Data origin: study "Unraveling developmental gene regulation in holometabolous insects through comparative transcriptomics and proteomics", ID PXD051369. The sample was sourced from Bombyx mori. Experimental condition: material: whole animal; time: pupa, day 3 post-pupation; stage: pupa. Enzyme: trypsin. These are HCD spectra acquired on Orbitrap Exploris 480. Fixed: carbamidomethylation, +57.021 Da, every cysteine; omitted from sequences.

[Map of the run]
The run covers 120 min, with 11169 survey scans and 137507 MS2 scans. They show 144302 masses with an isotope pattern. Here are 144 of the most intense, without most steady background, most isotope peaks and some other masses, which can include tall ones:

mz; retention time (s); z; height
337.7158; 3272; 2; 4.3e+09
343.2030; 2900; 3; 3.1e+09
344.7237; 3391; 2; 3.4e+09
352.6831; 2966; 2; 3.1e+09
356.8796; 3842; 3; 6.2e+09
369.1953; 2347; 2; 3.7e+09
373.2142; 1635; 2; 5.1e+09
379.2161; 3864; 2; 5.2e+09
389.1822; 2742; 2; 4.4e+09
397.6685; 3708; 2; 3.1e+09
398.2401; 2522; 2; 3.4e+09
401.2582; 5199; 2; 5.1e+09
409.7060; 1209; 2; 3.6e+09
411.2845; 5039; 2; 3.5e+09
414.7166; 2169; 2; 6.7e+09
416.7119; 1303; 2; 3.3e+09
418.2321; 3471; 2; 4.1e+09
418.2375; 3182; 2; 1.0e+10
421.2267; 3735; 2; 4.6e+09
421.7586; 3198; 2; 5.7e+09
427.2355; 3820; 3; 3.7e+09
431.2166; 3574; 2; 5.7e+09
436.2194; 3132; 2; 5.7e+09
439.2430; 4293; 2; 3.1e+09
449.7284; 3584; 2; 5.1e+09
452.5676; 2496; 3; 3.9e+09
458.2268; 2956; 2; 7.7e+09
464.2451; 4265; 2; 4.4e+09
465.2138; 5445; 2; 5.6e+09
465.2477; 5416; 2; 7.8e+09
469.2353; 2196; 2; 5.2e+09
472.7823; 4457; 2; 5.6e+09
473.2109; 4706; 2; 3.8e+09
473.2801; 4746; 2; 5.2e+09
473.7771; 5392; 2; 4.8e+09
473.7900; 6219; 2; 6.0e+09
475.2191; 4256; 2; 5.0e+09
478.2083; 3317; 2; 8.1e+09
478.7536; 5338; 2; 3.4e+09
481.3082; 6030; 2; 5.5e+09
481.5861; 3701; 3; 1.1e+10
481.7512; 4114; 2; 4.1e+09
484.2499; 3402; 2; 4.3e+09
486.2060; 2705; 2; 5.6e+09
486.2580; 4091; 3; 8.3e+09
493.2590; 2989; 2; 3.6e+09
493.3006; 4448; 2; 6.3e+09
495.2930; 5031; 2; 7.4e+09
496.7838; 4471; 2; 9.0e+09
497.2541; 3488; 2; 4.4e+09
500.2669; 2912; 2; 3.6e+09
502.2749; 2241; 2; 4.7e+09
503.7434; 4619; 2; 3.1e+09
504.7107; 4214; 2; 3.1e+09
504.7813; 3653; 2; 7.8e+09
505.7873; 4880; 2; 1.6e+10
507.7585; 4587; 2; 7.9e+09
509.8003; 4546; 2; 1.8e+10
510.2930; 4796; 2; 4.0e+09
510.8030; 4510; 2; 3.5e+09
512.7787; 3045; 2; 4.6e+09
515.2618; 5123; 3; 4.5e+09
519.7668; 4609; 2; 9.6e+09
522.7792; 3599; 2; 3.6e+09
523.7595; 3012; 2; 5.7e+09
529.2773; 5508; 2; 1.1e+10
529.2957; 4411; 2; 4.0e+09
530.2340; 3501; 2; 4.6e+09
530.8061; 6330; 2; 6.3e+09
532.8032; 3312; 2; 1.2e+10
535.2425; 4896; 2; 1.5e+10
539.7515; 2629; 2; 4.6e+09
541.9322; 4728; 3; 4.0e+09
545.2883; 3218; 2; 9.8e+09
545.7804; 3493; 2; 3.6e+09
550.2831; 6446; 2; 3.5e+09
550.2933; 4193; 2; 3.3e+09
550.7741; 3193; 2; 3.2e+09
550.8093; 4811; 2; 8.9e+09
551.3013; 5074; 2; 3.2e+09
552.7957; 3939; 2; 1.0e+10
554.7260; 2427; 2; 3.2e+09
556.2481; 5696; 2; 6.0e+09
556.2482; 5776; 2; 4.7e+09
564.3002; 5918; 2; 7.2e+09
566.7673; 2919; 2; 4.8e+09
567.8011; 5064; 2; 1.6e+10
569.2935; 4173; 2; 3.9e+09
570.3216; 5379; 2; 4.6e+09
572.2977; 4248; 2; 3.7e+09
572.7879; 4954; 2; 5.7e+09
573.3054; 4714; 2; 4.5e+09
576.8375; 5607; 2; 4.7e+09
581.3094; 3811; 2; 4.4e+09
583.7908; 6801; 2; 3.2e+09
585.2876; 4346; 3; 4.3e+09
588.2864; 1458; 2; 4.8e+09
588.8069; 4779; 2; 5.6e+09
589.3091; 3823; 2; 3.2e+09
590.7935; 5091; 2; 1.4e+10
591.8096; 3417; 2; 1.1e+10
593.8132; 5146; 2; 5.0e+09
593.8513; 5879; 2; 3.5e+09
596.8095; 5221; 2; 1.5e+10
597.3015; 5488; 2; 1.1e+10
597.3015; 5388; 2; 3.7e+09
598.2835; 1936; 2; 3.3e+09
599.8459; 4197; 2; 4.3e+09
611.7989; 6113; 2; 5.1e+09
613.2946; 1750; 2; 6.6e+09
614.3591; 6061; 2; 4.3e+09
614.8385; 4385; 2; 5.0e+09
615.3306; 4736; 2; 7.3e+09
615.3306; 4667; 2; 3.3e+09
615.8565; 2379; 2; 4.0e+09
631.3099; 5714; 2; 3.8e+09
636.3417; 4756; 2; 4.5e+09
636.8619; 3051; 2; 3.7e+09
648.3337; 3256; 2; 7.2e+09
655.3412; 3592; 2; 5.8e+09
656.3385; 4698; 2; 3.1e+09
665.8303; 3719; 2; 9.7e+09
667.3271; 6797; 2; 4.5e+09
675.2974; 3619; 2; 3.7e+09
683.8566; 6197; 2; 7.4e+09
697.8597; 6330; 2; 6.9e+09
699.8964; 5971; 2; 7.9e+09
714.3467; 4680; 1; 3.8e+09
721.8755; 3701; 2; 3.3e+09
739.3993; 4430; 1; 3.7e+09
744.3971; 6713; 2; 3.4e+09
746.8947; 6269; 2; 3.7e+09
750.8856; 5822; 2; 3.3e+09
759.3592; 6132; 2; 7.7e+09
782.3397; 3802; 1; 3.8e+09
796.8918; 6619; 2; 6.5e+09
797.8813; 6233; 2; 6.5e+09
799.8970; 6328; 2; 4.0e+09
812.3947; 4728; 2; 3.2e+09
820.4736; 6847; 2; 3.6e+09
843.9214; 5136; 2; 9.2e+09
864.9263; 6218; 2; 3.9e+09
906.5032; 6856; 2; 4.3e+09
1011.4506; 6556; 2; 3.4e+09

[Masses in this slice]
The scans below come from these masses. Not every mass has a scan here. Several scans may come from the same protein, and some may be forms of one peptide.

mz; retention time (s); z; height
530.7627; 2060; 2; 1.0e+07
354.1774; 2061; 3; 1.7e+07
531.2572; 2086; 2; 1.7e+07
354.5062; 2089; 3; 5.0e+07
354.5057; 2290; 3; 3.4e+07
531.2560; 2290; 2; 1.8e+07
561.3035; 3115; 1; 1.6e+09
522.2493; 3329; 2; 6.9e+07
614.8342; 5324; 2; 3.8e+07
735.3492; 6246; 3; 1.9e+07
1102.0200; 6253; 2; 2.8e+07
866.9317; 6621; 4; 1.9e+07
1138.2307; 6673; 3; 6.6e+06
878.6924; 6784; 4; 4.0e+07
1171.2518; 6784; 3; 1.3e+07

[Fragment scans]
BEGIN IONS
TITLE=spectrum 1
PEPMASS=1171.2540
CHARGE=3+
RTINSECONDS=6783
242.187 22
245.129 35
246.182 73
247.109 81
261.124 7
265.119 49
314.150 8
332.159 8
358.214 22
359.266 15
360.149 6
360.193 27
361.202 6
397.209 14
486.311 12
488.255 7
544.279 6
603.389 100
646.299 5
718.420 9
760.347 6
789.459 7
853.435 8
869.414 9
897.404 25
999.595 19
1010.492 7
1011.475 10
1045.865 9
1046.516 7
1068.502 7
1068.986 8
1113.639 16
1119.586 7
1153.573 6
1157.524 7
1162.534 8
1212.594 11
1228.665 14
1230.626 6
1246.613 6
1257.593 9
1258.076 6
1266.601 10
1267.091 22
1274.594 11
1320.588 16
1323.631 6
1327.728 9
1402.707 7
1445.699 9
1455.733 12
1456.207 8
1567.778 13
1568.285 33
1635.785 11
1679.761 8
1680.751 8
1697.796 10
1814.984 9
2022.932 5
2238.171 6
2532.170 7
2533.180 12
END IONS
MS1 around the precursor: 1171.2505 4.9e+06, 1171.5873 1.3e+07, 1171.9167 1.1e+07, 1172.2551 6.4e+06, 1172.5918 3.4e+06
What each peak is: 242.187: internal-IK; 245.129: internal-PF; 246.182: y2; 247.109: b2-H2O; 261.124: internal-PY; 265.119: b2; 358.214: internal-PFI; 359.266: y3; 360.193: b3-H2O; 397.209: internal-PIAD; 486.311: internal-PFIK; 488.255: internal-PFDK; 544.279: b5-H2O; 603.389: y5; 646.299: internal-PSFWQ; 718.420: y6; 760.347: internal-PSFWQN; 789.459: y7; 999.595: y9; 1113.639: y10; 1119.586: y19²⁺; 1228.665: y11; 1246.613: a10; 1257.593: b10-NH3; 1274.594: b10; 1327.728: y12; 1567.778: y26²⁺; 1568.285: y26²⁺ iso1; 1679.761: b13-H2O; 1680.751: b13-NH3; 1697.796: b13; 1814.984: y16; 2238.171: y19
Assignment: YTLPSFWQNHPYYPFDKVDNPIADPFIKV
Reliability: 90%
From: 3DE-3beta-reductase (101735876, A0A1B2G267)

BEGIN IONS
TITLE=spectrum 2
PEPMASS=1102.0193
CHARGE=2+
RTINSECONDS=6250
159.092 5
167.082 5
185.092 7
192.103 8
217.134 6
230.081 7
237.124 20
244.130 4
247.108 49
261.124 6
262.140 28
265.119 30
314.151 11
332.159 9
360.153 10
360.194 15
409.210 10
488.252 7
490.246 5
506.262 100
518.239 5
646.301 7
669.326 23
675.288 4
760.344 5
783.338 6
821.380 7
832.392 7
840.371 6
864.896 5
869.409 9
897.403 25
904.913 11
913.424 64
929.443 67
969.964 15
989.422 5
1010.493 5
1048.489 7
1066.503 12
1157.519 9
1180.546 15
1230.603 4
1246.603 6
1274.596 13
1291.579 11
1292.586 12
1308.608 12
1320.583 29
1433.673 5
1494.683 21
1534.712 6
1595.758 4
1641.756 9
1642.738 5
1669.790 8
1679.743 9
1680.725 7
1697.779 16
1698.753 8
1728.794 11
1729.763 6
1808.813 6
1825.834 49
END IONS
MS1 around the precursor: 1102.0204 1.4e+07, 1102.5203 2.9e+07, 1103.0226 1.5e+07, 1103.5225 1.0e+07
Relative to scan 1, this peptide measures about 1308.72 Da lighter. Shared peaks include that scan's b2, b10 and b13. Moved by the same mass, divided by the ion's charge: that scan's y16 to 506.262 (y4 here), y19 to 929.443 (y7 here), y26²⁺ to 913.424 (y14²⁺ here).
What each peak is: 159.092: imm. W; 167.082: internal-PS-H2O; 185.092: internal-PS; 237.124: a2; 244.130: y2-H2O; 247.108: b2-H2O; 261.124: internal-PY; 262.140: y2; 265.119: b2; 314.151: internal-PSF-H2O; 332.159: internal-PSF; 360.194: b3-H2O; 409.210: y3; 488.252: y4-H2O; 506.262: y4; 518.239: internal-PSFW; 646.301: internal-PSFWQ; 669.326: y5; 760.344: internal-PSFWQN; 783.338: internal-PYYPFD; 821.380: y12²⁺; 832.392: y6; 864.896: y13²⁺; 904.913: y14-NH3²⁺; 913.424: y14²⁺; 929.443: y7; 969.964: y15²⁺; 1048.489: y8-H2O; 1066.503: y8; 1180.546: y9; 1246.603: a10; 1274.596: b10; 1291.579: y10-NH3; 1292.586: y10-NH3 iso1; 1308.608: y10; 1494.683: y11; 1534.712: b12; 1641.756: y12; 1669.790: a13; 1697.779: b13; 1728.794: y13; 1808.813: y14-NH3; 1825.834: y14
Assignment: YTLPSFWQNHPYYPFDK
Reliability: 99%
From: 3DE-3beta-reductase (101735876, A0A1B2G267)

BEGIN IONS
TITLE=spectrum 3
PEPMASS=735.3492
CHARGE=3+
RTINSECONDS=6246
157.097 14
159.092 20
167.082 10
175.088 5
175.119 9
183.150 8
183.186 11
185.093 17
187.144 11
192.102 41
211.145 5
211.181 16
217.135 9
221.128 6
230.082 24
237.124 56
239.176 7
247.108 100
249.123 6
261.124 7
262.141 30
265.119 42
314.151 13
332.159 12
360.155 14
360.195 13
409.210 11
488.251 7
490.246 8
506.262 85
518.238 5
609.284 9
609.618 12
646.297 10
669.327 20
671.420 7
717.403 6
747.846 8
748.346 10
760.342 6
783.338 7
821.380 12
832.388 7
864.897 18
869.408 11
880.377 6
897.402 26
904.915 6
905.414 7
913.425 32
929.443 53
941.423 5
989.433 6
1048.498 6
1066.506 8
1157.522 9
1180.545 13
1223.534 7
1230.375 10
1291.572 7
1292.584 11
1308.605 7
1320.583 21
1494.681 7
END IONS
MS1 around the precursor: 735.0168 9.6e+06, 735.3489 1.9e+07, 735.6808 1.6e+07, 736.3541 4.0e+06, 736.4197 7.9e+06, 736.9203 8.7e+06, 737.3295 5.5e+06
What each peak is: 157.097: internal-PS-CO; 159.092: imm. W; 167.082: internal-PS-H2O; 183.150: internal-LP-CO; 185.093: internal-PS; 211.145: internal-LP; 237.124: a2; 247.108: b2-H2O; 261.124: internal-PY; 262.141: y2; 265.119: b2; 314.151: internal-PSF-H2O; 332.159: internal-PSF; 360.155: internal-PFD; 360.195: b3-H2O; 409.210: y3; 488.251: y4-H2O; 506.262: y4; 518.238: internal-PSFW; 609.284: y14³⁺; 609.618: y14³⁺ iso1; 646.297: y10-NH3²⁺; 669.327: y5; 747.846: y11²⁺; 748.346: y11²⁺ iso1; 760.342: internal-PSFWQN; 783.338: internal-PYYPFD; 821.380: y12²⁺; 832.388: y6; 864.897: y13²⁺; 904.915: y14-NH3²⁺; 905.414: y14-NH3²⁺ iso1; 913.425: y14²⁺; 929.443: y7; 1048.498: y8-H2O; 1066.506: y8; 1180.545: y9; 1291.572: y10-NH3; 1292.584: y10-NH3 iso1; 1308.605: y10; 1494.681: y11
Assignment: YTLPSFWQNHPYYPFDK as its M+1 isotope
Reliability: 99%
From: 3DE-3beta-reductase (101735876, A0A1B2G267)

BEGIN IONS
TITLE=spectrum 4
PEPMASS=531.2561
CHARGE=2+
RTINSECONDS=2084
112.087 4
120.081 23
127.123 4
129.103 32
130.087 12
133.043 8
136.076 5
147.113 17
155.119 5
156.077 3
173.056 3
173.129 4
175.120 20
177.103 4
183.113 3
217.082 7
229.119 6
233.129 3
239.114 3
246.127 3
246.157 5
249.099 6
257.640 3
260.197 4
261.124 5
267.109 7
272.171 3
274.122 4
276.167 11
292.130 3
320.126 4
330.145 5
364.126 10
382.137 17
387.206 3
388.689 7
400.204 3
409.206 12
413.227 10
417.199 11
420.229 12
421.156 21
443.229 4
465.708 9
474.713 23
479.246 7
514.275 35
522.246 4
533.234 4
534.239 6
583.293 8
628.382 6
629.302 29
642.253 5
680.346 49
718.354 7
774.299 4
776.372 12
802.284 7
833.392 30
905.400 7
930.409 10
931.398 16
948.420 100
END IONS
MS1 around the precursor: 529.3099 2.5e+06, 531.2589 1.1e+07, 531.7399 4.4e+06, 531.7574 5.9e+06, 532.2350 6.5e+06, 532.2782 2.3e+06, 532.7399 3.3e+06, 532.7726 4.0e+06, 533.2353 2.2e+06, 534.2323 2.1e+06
What each peak is: 112.087: imm. R-NH3; 120.081: imm. F; 173.056: internal-N[Deamidated]G; 175.120: y1; 217.082: internal-DT; 229.119: b2; 239.114: internal-TH; 257.640: y4²⁺; 276.167: y2; 320.126: internal-N[Deamidated]GF; 388.689: y6²⁺; 413.227: y3; 417.199: y7²⁺; 465.708: y8-H2O²⁺; 474.713: y8²⁺; 514.275: y4; 522.246: p-H2O²⁺; 629.302: y5; 776.372: y6; 833.392: y7; 930.409: y8-H2O; 931.398: y8-NH3; 948.420: y8
Assignment: IN[Deamidated]GFDTHTR
Reliability: 99%
From: 3DE-3beta-reductase (101735876, A0A1B2G267)

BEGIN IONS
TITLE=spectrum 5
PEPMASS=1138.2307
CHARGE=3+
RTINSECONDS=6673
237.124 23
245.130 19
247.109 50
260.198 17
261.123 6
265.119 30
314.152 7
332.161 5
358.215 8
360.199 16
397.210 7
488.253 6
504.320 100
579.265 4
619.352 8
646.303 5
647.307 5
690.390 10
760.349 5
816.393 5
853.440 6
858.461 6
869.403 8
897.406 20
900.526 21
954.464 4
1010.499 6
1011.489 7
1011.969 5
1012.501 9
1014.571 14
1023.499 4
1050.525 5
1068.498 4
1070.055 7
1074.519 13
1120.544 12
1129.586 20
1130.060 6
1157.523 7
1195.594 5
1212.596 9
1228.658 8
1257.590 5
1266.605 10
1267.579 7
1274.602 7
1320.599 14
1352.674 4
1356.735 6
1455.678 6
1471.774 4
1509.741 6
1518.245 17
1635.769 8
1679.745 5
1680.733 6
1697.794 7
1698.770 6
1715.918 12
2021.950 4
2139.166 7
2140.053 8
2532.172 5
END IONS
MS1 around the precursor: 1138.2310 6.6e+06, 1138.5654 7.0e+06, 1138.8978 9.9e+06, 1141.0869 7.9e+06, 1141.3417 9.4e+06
Relative to scan 1, the neutral mass is about 99.07 Da lighter. The peaks in common include that scan's b2, b10 and b13. Moved by the same mass: scan 1's y3 to 260.198 (y2 here), y5 to 504.320 (y4 here), y6 to 619.352 (y5 here), y7 to 690.390 (y6 here), y9 to 900.526 (y8 here).
What each peak is: 237.124: a2; 245.130: internal-PF; 247.109: b2-H2O; 260.198: y2; 261.123: internal-PY; 265.119: b2; 314.152: internal-PSF-H2O; 332.161: internal-PSF; 358.215: internal-PFI; 360.199: b3-H2O; 397.210: internal-PIAD; 488.253: internal-PFDK; 504.320: y4; 619.352: y5; 646.303: internal-PSFWQ; 690.390: y6; 760.349: internal-PSFWQN; 858.461: y15²⁺; 900.526: y8; 1012.501: y17-H2O²⁺; 1014.571: y9; 1023.499: b8; 1070.055: y18²⁺; 1129.586: y10; 1130.060: y19-NH3²⁺; 1195.594: y20²⁺; 1228.658: y11; 1257.590: b10-NH3; 1274.602: b10; 1352.674: y22²⁺; 1356.735: y12; 1471.774: y13; 1509.741: y25-NH3²⁺; 1518.245: y25²⁺; 1679.745: b13-H2O; 1680.733: b13-NH3; 1697.794: b13; 1715.918: y15
Assignment: YTLPSFWQNHPYYPFDKVDNPIADPFIK
Reliability: 99%
From: 3DE-3beta-reductase (101735876, A0A1B2G267)

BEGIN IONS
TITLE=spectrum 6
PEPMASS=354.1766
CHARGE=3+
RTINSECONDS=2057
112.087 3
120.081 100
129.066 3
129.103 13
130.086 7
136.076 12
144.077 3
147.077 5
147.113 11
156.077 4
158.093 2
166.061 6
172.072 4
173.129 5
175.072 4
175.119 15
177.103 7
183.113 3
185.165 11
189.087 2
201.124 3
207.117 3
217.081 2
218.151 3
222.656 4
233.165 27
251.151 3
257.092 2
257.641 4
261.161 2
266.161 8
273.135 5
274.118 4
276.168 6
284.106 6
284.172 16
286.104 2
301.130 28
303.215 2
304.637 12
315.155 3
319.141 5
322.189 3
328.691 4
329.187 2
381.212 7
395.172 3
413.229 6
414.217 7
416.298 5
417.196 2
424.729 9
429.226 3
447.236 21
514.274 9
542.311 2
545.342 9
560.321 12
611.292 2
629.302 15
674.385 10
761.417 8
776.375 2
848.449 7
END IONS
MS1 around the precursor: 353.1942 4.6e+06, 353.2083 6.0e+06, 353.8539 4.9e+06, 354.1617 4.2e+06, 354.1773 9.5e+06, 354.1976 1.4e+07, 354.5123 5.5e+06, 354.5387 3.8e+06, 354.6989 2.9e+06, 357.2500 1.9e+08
Against scan 4, the neutral mass is about 0.99 Da lighter. The peaks in common include that scan's y1, y2, y3, y4, y4²⁺, y5, y6 and y7²⁺.
What each peak is: 112.087: imm. R-NH3; 120.081: imm. F; 158.093: y1-NH3; 175.119: y1; 207.117: y3²⁺; 257.641: y4²⁺; 276.168: y2; 315.155: y5²⁺; 319.141: internal-NGF; 413.229: y3; 414.217: b4-H2O; 417.196: y7²⁺; 514.274: y4; 611.292: y5-H2O; 629.302: y5; 776.375: y6
Assignment: INGFDTHTR
Reliability: 99%
From: 3DE-3beta-reductase (101735876, A0A1B2G267)
Looks chimeric with: VLSSEELKR/3 at m/z 354.21, with 303.215: y2; 416.298: y3; 545.342: y4; 674.385: y5; 761.417: y6; 848.449: y7

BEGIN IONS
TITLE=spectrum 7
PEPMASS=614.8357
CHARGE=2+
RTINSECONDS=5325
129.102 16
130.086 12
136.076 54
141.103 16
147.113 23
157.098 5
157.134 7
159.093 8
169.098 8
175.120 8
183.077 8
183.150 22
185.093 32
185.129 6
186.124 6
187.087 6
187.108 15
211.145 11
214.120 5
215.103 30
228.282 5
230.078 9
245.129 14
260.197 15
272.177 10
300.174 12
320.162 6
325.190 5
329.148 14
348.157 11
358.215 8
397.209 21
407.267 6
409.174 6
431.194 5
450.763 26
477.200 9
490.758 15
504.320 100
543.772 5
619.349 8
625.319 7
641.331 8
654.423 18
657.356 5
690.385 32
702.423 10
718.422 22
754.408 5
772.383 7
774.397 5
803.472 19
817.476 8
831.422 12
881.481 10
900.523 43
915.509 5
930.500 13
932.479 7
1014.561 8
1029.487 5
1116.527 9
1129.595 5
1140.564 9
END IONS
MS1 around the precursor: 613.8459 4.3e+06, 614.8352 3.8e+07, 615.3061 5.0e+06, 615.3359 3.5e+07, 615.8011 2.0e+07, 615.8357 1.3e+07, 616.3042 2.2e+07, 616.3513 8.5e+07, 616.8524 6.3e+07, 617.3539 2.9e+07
Compared with scan 5, the neutral mass is about 2184.01 Da lighter. Shared peaks include scan 5's y2, y4, y5, y6, y8, y9 and y10.
What each peak is: 129.102: y1-H2O; 130.086: y1-NH3; 147.113: y1; 157.134: internal-IA-CO; 183.150: internal-PI-CO; 185.129: internal-IA; 187.108: a2; 211.145: internal-PI; 215.103: b2; 230.078: internal-DN; 245.129: internal-PF; 260.197: y2; 325.190: internal-NPI; 329.148: b3; 358.215: internal-PFI; 397.209: internal-PIAD; 407.267: y3; 409.174: b4-NH3; 431.194: internal-ADPF; 450.763: y8²⁺; 504.320: y4; 619.349: y5; 641.331: internal-PIADPF; 690.385: y6; 803.472: y7; 900.523: y8; 1014.561: y9; 1129.595: y10
Assignment: VDNPIADPFIK
Reliability: 99%
From: 3DE-3beta-reductase (101735876, A0A1B2G267)

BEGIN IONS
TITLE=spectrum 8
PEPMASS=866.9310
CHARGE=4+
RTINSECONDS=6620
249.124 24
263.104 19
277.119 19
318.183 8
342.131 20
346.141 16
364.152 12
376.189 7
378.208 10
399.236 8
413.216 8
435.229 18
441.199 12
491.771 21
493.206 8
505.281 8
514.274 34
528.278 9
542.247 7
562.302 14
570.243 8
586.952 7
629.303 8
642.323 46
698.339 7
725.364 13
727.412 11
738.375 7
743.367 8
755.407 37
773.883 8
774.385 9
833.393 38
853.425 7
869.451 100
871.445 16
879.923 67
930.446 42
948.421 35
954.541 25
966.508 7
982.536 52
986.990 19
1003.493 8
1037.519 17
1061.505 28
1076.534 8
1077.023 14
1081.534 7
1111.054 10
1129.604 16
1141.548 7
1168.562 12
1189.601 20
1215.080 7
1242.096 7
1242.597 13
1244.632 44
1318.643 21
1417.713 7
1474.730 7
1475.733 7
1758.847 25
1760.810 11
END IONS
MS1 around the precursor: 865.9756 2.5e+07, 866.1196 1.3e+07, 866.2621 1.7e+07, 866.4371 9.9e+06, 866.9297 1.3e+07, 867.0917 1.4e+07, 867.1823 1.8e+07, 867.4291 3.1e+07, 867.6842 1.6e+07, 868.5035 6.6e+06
Against scan 4, the neutral mass is about 2403.20 Da heavier. Shared peaks include that scan's y4, y5, y7 and y8.
What each peak is: 249.124: internal-FT; 263.104: internal-FD; 342.131: internal-PDE; 346.141: internal-DFT-H2O; 364.152: internal-DFT; 376.189: internal-IFD; 378.208: b6²⁺; 399.236: b3; 435.229: b7²⁺; 441.199: internal-PDEV; 491.771: b8²⁺; 514.274: y4; 528.278: b4; 570.243: internal-PDEVE; 586.952: y15³⁺; 629.303: y5; 642.323: b5; 698.339: internal-PDEVEK; 727.412: a6; 738.375: b6-NH3; 755.407: b6; 773.883: y13²⁺; 774.385: y13²⁺ iso1; 833.393: y7; 869.451: b7; 879.923: y15²⁺; 930.446: y16²⁺; 948.421: y8; 954.541: a8; 982.536: b8; 986.990: y17²⁺; 1037.519: y18²⁺; 1061.505: y9; 1111.054: y19²⁺; 1129.604: b9; 1168.562: y20²⁺; 1189.601: y10; 1242.096: y21²⁺; 1242.597: y21²⁺ iso1; 1244.632: b10; 1318.643: y11; 1417.713: y12; 1474.730: b12-H2O; 1475.733: b12-NH3; 1758.847: y15
Assignment: RLEENINIFDFTLTPDEVEKIN[Deamidated]GFDTHTR
Reliability: 99%
From: 3DE-3beta-reductase (101735876, A0A1B2G267)

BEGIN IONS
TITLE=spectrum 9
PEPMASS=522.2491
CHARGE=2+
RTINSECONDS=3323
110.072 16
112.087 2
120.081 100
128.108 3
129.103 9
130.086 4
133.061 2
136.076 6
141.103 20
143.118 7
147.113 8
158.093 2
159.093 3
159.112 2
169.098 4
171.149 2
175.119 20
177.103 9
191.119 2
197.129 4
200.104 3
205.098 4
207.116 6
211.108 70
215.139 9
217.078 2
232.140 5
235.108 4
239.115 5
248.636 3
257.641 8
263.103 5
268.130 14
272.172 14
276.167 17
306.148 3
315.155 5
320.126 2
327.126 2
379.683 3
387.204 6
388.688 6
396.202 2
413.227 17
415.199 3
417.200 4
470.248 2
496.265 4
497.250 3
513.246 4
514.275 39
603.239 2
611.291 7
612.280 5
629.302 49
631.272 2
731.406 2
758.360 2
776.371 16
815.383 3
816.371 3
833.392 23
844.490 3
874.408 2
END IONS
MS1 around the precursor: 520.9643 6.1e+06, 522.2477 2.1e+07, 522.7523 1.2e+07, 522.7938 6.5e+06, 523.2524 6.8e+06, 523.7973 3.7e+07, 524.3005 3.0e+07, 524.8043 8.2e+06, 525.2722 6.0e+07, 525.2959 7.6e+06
Compared with scan 6, the neutral mass is about 17.02 Da lighter. The peaks in common include that scan's y2, y3, y4, y4²⁺, y5, y5²⁺, y6 and y7²⁺.
What each peak is: 110.072: imm. H; 112.087: imm. R-NH3; 120.081: imm. F; 158.093: y1-NH3; 175.119: y1; 177.103: internal-GF-CO; 205.098: internal-GF; 211.108: b2; 235.108: internal-FD-CO; 239.115: internal-TH; 248.636: y4-H2O²⁺; 257.641: y4²⁺; 263.103: internal-FD; 268.130: b3; 276.167: y2; 306.148: y5-H2O²⁺; 315.155: y5²⁺; 320.126: internal-GFD; 379.683: y6-H2O²⁺; 387.204: a4; 388.688: y6²⁺; 396.202: y3-NH3; 413.227: y3; 415.199: b4; 417.200: y7²⁺; 496.265: y4-H2O; 497.250: y4-NH3; 513.246: p-H2O²⁺; 514.275: y4; 611.291: y5-H2O; 612.280: y5-NH3; 629.302: y5; 631.272: b6; 758.360: y6-H2O; 776.371: y6; 815.383: y7-H2O; 816.371: y7-NH3; 833.392: y7
Assignment: IN[Ammonia-loss]GFDTHTR
Reliability: 75%
Other contenders: anything else, 25%
From: 3DE-3beta-reductase (101735876, A0A1B2G267), if the peptide is right

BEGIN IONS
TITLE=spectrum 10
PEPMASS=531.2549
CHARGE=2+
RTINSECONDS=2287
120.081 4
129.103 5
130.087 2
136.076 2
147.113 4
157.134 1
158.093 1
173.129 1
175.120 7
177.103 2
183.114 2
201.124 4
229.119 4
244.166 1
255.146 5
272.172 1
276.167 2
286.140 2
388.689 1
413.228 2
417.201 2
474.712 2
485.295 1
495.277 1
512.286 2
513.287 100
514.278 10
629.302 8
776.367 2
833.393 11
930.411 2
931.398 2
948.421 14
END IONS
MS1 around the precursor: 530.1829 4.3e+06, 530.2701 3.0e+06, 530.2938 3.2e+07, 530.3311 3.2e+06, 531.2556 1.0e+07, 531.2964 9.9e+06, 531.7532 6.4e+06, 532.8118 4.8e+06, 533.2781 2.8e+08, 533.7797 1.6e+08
The same precursor as scan 4, but 3 min later. Shared peaks include scan 4's y4, y5, y6, y6²⁺, y7, y7²⁺, y8 and y8²⁺.
What each peak is: 120.081: imm. F; 158.093: y1-NH3; 175.120: y1; 201.124: a2; 229.119: b2; 276.167: y2; 286.140: b3; 388.689: y6²⁺; 413.228: y3; 417.201: y7²⁺; 474.712: y8²⁺; 514.278: y4; 629.302: y5; 776.367: y6; 833.393: y7; 930.411: y8-H2O; 931.398: y8-NH3; 948.421: y8
Assignment: IN[Deamidated]GFDTHTR
Reliability: 99%
From: 3DE-3beta-reductase (101735876, A0A1B2G267)

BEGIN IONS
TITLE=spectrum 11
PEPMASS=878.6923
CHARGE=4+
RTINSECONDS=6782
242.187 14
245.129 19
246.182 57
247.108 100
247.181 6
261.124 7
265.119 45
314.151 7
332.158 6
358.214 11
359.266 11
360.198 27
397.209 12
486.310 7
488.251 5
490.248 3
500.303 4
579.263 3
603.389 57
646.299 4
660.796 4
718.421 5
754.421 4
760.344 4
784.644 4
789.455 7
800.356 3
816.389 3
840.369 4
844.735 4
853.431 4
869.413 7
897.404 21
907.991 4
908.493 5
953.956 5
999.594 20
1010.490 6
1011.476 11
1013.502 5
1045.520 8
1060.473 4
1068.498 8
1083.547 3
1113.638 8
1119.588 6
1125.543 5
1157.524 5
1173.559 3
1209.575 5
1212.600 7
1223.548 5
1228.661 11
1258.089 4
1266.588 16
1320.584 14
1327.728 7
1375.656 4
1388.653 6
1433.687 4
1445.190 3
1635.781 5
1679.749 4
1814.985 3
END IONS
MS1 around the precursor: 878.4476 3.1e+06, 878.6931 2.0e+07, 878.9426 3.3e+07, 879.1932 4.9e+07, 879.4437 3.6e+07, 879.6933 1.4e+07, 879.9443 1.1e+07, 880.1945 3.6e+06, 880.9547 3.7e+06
Same neutral mass as scan 1, in a different charge state and at about the same time. Shared peaks include scan 1's y6, y7, y9, y10, y11, y12, y16 and y19²⁺.
What each peak is: 242.187: internal-IK; 245.129: internal-PF; 246.182: y2; 247.108: b2-H2O; 261.124: internal-PY; 265.119: b2; 358.214: internal-PFI; 359.266: y3; 360.198: b3-H2O; 397.209: internal-PIAD; 486.310: internal-PFIK; 488.251: internal-PFDK; 500.303: y9²⁺; 603.389: y5; 646.299: internal-PSFWQ; 718.421: y6; 760.344: internal-PSFWQN; 789.455: y7; 907.991: y16²⁺; 908.493: y16²⁺ iso1; 999.594: y9; 1045.520: y26³⁺; 1113.638: y10; 1119.588: y19²⁺; 1228.661: y11; 1327.728: y12; 1388.653: b23-H2O²⁺; 1814.985: y16
Assignment: YTLPSFWQNHPYYPFDKVDNPIADPFIKV
Reliability: 90%
From: 3DE-3beta-reductase (101735876, A0A1B2G267)

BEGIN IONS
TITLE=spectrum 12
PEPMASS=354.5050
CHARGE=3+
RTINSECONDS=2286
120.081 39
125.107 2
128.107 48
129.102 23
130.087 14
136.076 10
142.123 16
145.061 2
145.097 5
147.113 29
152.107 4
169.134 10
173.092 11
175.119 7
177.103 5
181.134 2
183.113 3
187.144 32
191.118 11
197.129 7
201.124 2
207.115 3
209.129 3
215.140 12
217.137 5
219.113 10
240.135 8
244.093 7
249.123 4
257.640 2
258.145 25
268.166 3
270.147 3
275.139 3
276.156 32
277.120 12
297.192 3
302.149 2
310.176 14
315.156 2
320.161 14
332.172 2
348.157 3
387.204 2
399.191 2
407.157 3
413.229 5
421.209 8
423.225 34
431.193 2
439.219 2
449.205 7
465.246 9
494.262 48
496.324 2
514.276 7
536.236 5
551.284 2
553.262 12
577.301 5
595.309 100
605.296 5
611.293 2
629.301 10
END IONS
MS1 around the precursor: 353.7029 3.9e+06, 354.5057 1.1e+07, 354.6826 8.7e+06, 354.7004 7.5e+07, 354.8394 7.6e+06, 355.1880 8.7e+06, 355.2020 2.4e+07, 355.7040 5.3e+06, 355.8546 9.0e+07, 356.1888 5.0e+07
What each peak is: 120.081: imm. F; 175.119: y1; 201.124: a2; 207.115: y3²⁺; 249.123: y4-NH3²⁺; 257.640: y4²⁺; 258.145: a3; 315.156: y5²⁺; 413.229: y3; 514.276: y4; 611.293: y5-H2O; 629.301: y5
Assignment: IN[Deamidated]GFDTHTR
Reliability: 25%
Other contenders: anything else, 75%
From: 3DE-3beta-reductase (101735876, A0A1B2G267), if the peptide is right

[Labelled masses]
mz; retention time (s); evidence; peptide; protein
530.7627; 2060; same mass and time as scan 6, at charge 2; INGFDTHTR; 3DE-3beta-reductase (A0A1B2G267)
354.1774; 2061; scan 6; INGFDTHTR; 3DE-3beta-reductase (A0A1B2G267)
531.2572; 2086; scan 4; IN[Deamidated]GFDTHTR; 3DE-3beta-reductase (A0A1B2G267)
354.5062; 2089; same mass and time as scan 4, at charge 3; IN[Deamidated]GFDTHTR; 3DE-3beta-reductase (A0A1B2G267)
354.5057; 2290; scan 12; IN[Deamidated]GFDTHTR (only a guess); 3DE-3beta-reductase (A0A1B2G267), if the peptide is right
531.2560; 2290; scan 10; IN[Deamidated]GFDTHTR; 3DE-3beta-reductase (A0A1B2G267)
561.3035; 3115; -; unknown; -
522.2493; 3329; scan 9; IN[Ammonia-loss]GFDTHTR (uncertain); 3DE-3beta-reductase (A0A1B2G267), if the peptide is right
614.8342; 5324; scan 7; VDNPIADPFIK; 3DE-3beta-reductase (A0A1B2G267)
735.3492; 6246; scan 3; YTLPSFWQNHPYYPFDK as its M+1 isotope; 3DE-3beta-reductase (A0A1B2G267)
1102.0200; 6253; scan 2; YTLPSFWQNHPYYPFDK; 3DE-3beta-reductase (A0A1B2G267)
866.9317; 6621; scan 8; RLEENINIFDFTLTPDEVEKIN[Deamidated]GFDTHTR; 3DE-3beta-reductase (A0A1B2G267)
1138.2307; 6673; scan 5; YTLPSFWQNHPYYPFDKVDNPIADPFIK; 3DE-3beta-reductase (A0A1B2G267)
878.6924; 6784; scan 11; YTLPSFWQNHPYYPFDKVDNPIADPFIKV; 3DE-3beta-reductase (A0A1B2G267)
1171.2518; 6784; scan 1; YTLPSFWQNHPYYPFDKVDNPIADPFIKV; 3DE-3beta-reductase (A0A1B2G267)

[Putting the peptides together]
- Scans 1, 2, 3, 4, 5, 6, 7, 8, 10 and 11: 6 peptides of 3DE-3beta-reductase (101735876, A0A1B2G267). These scans cover residues 286-343 of its 343 residues. Scans 9 and 12 may belong here too.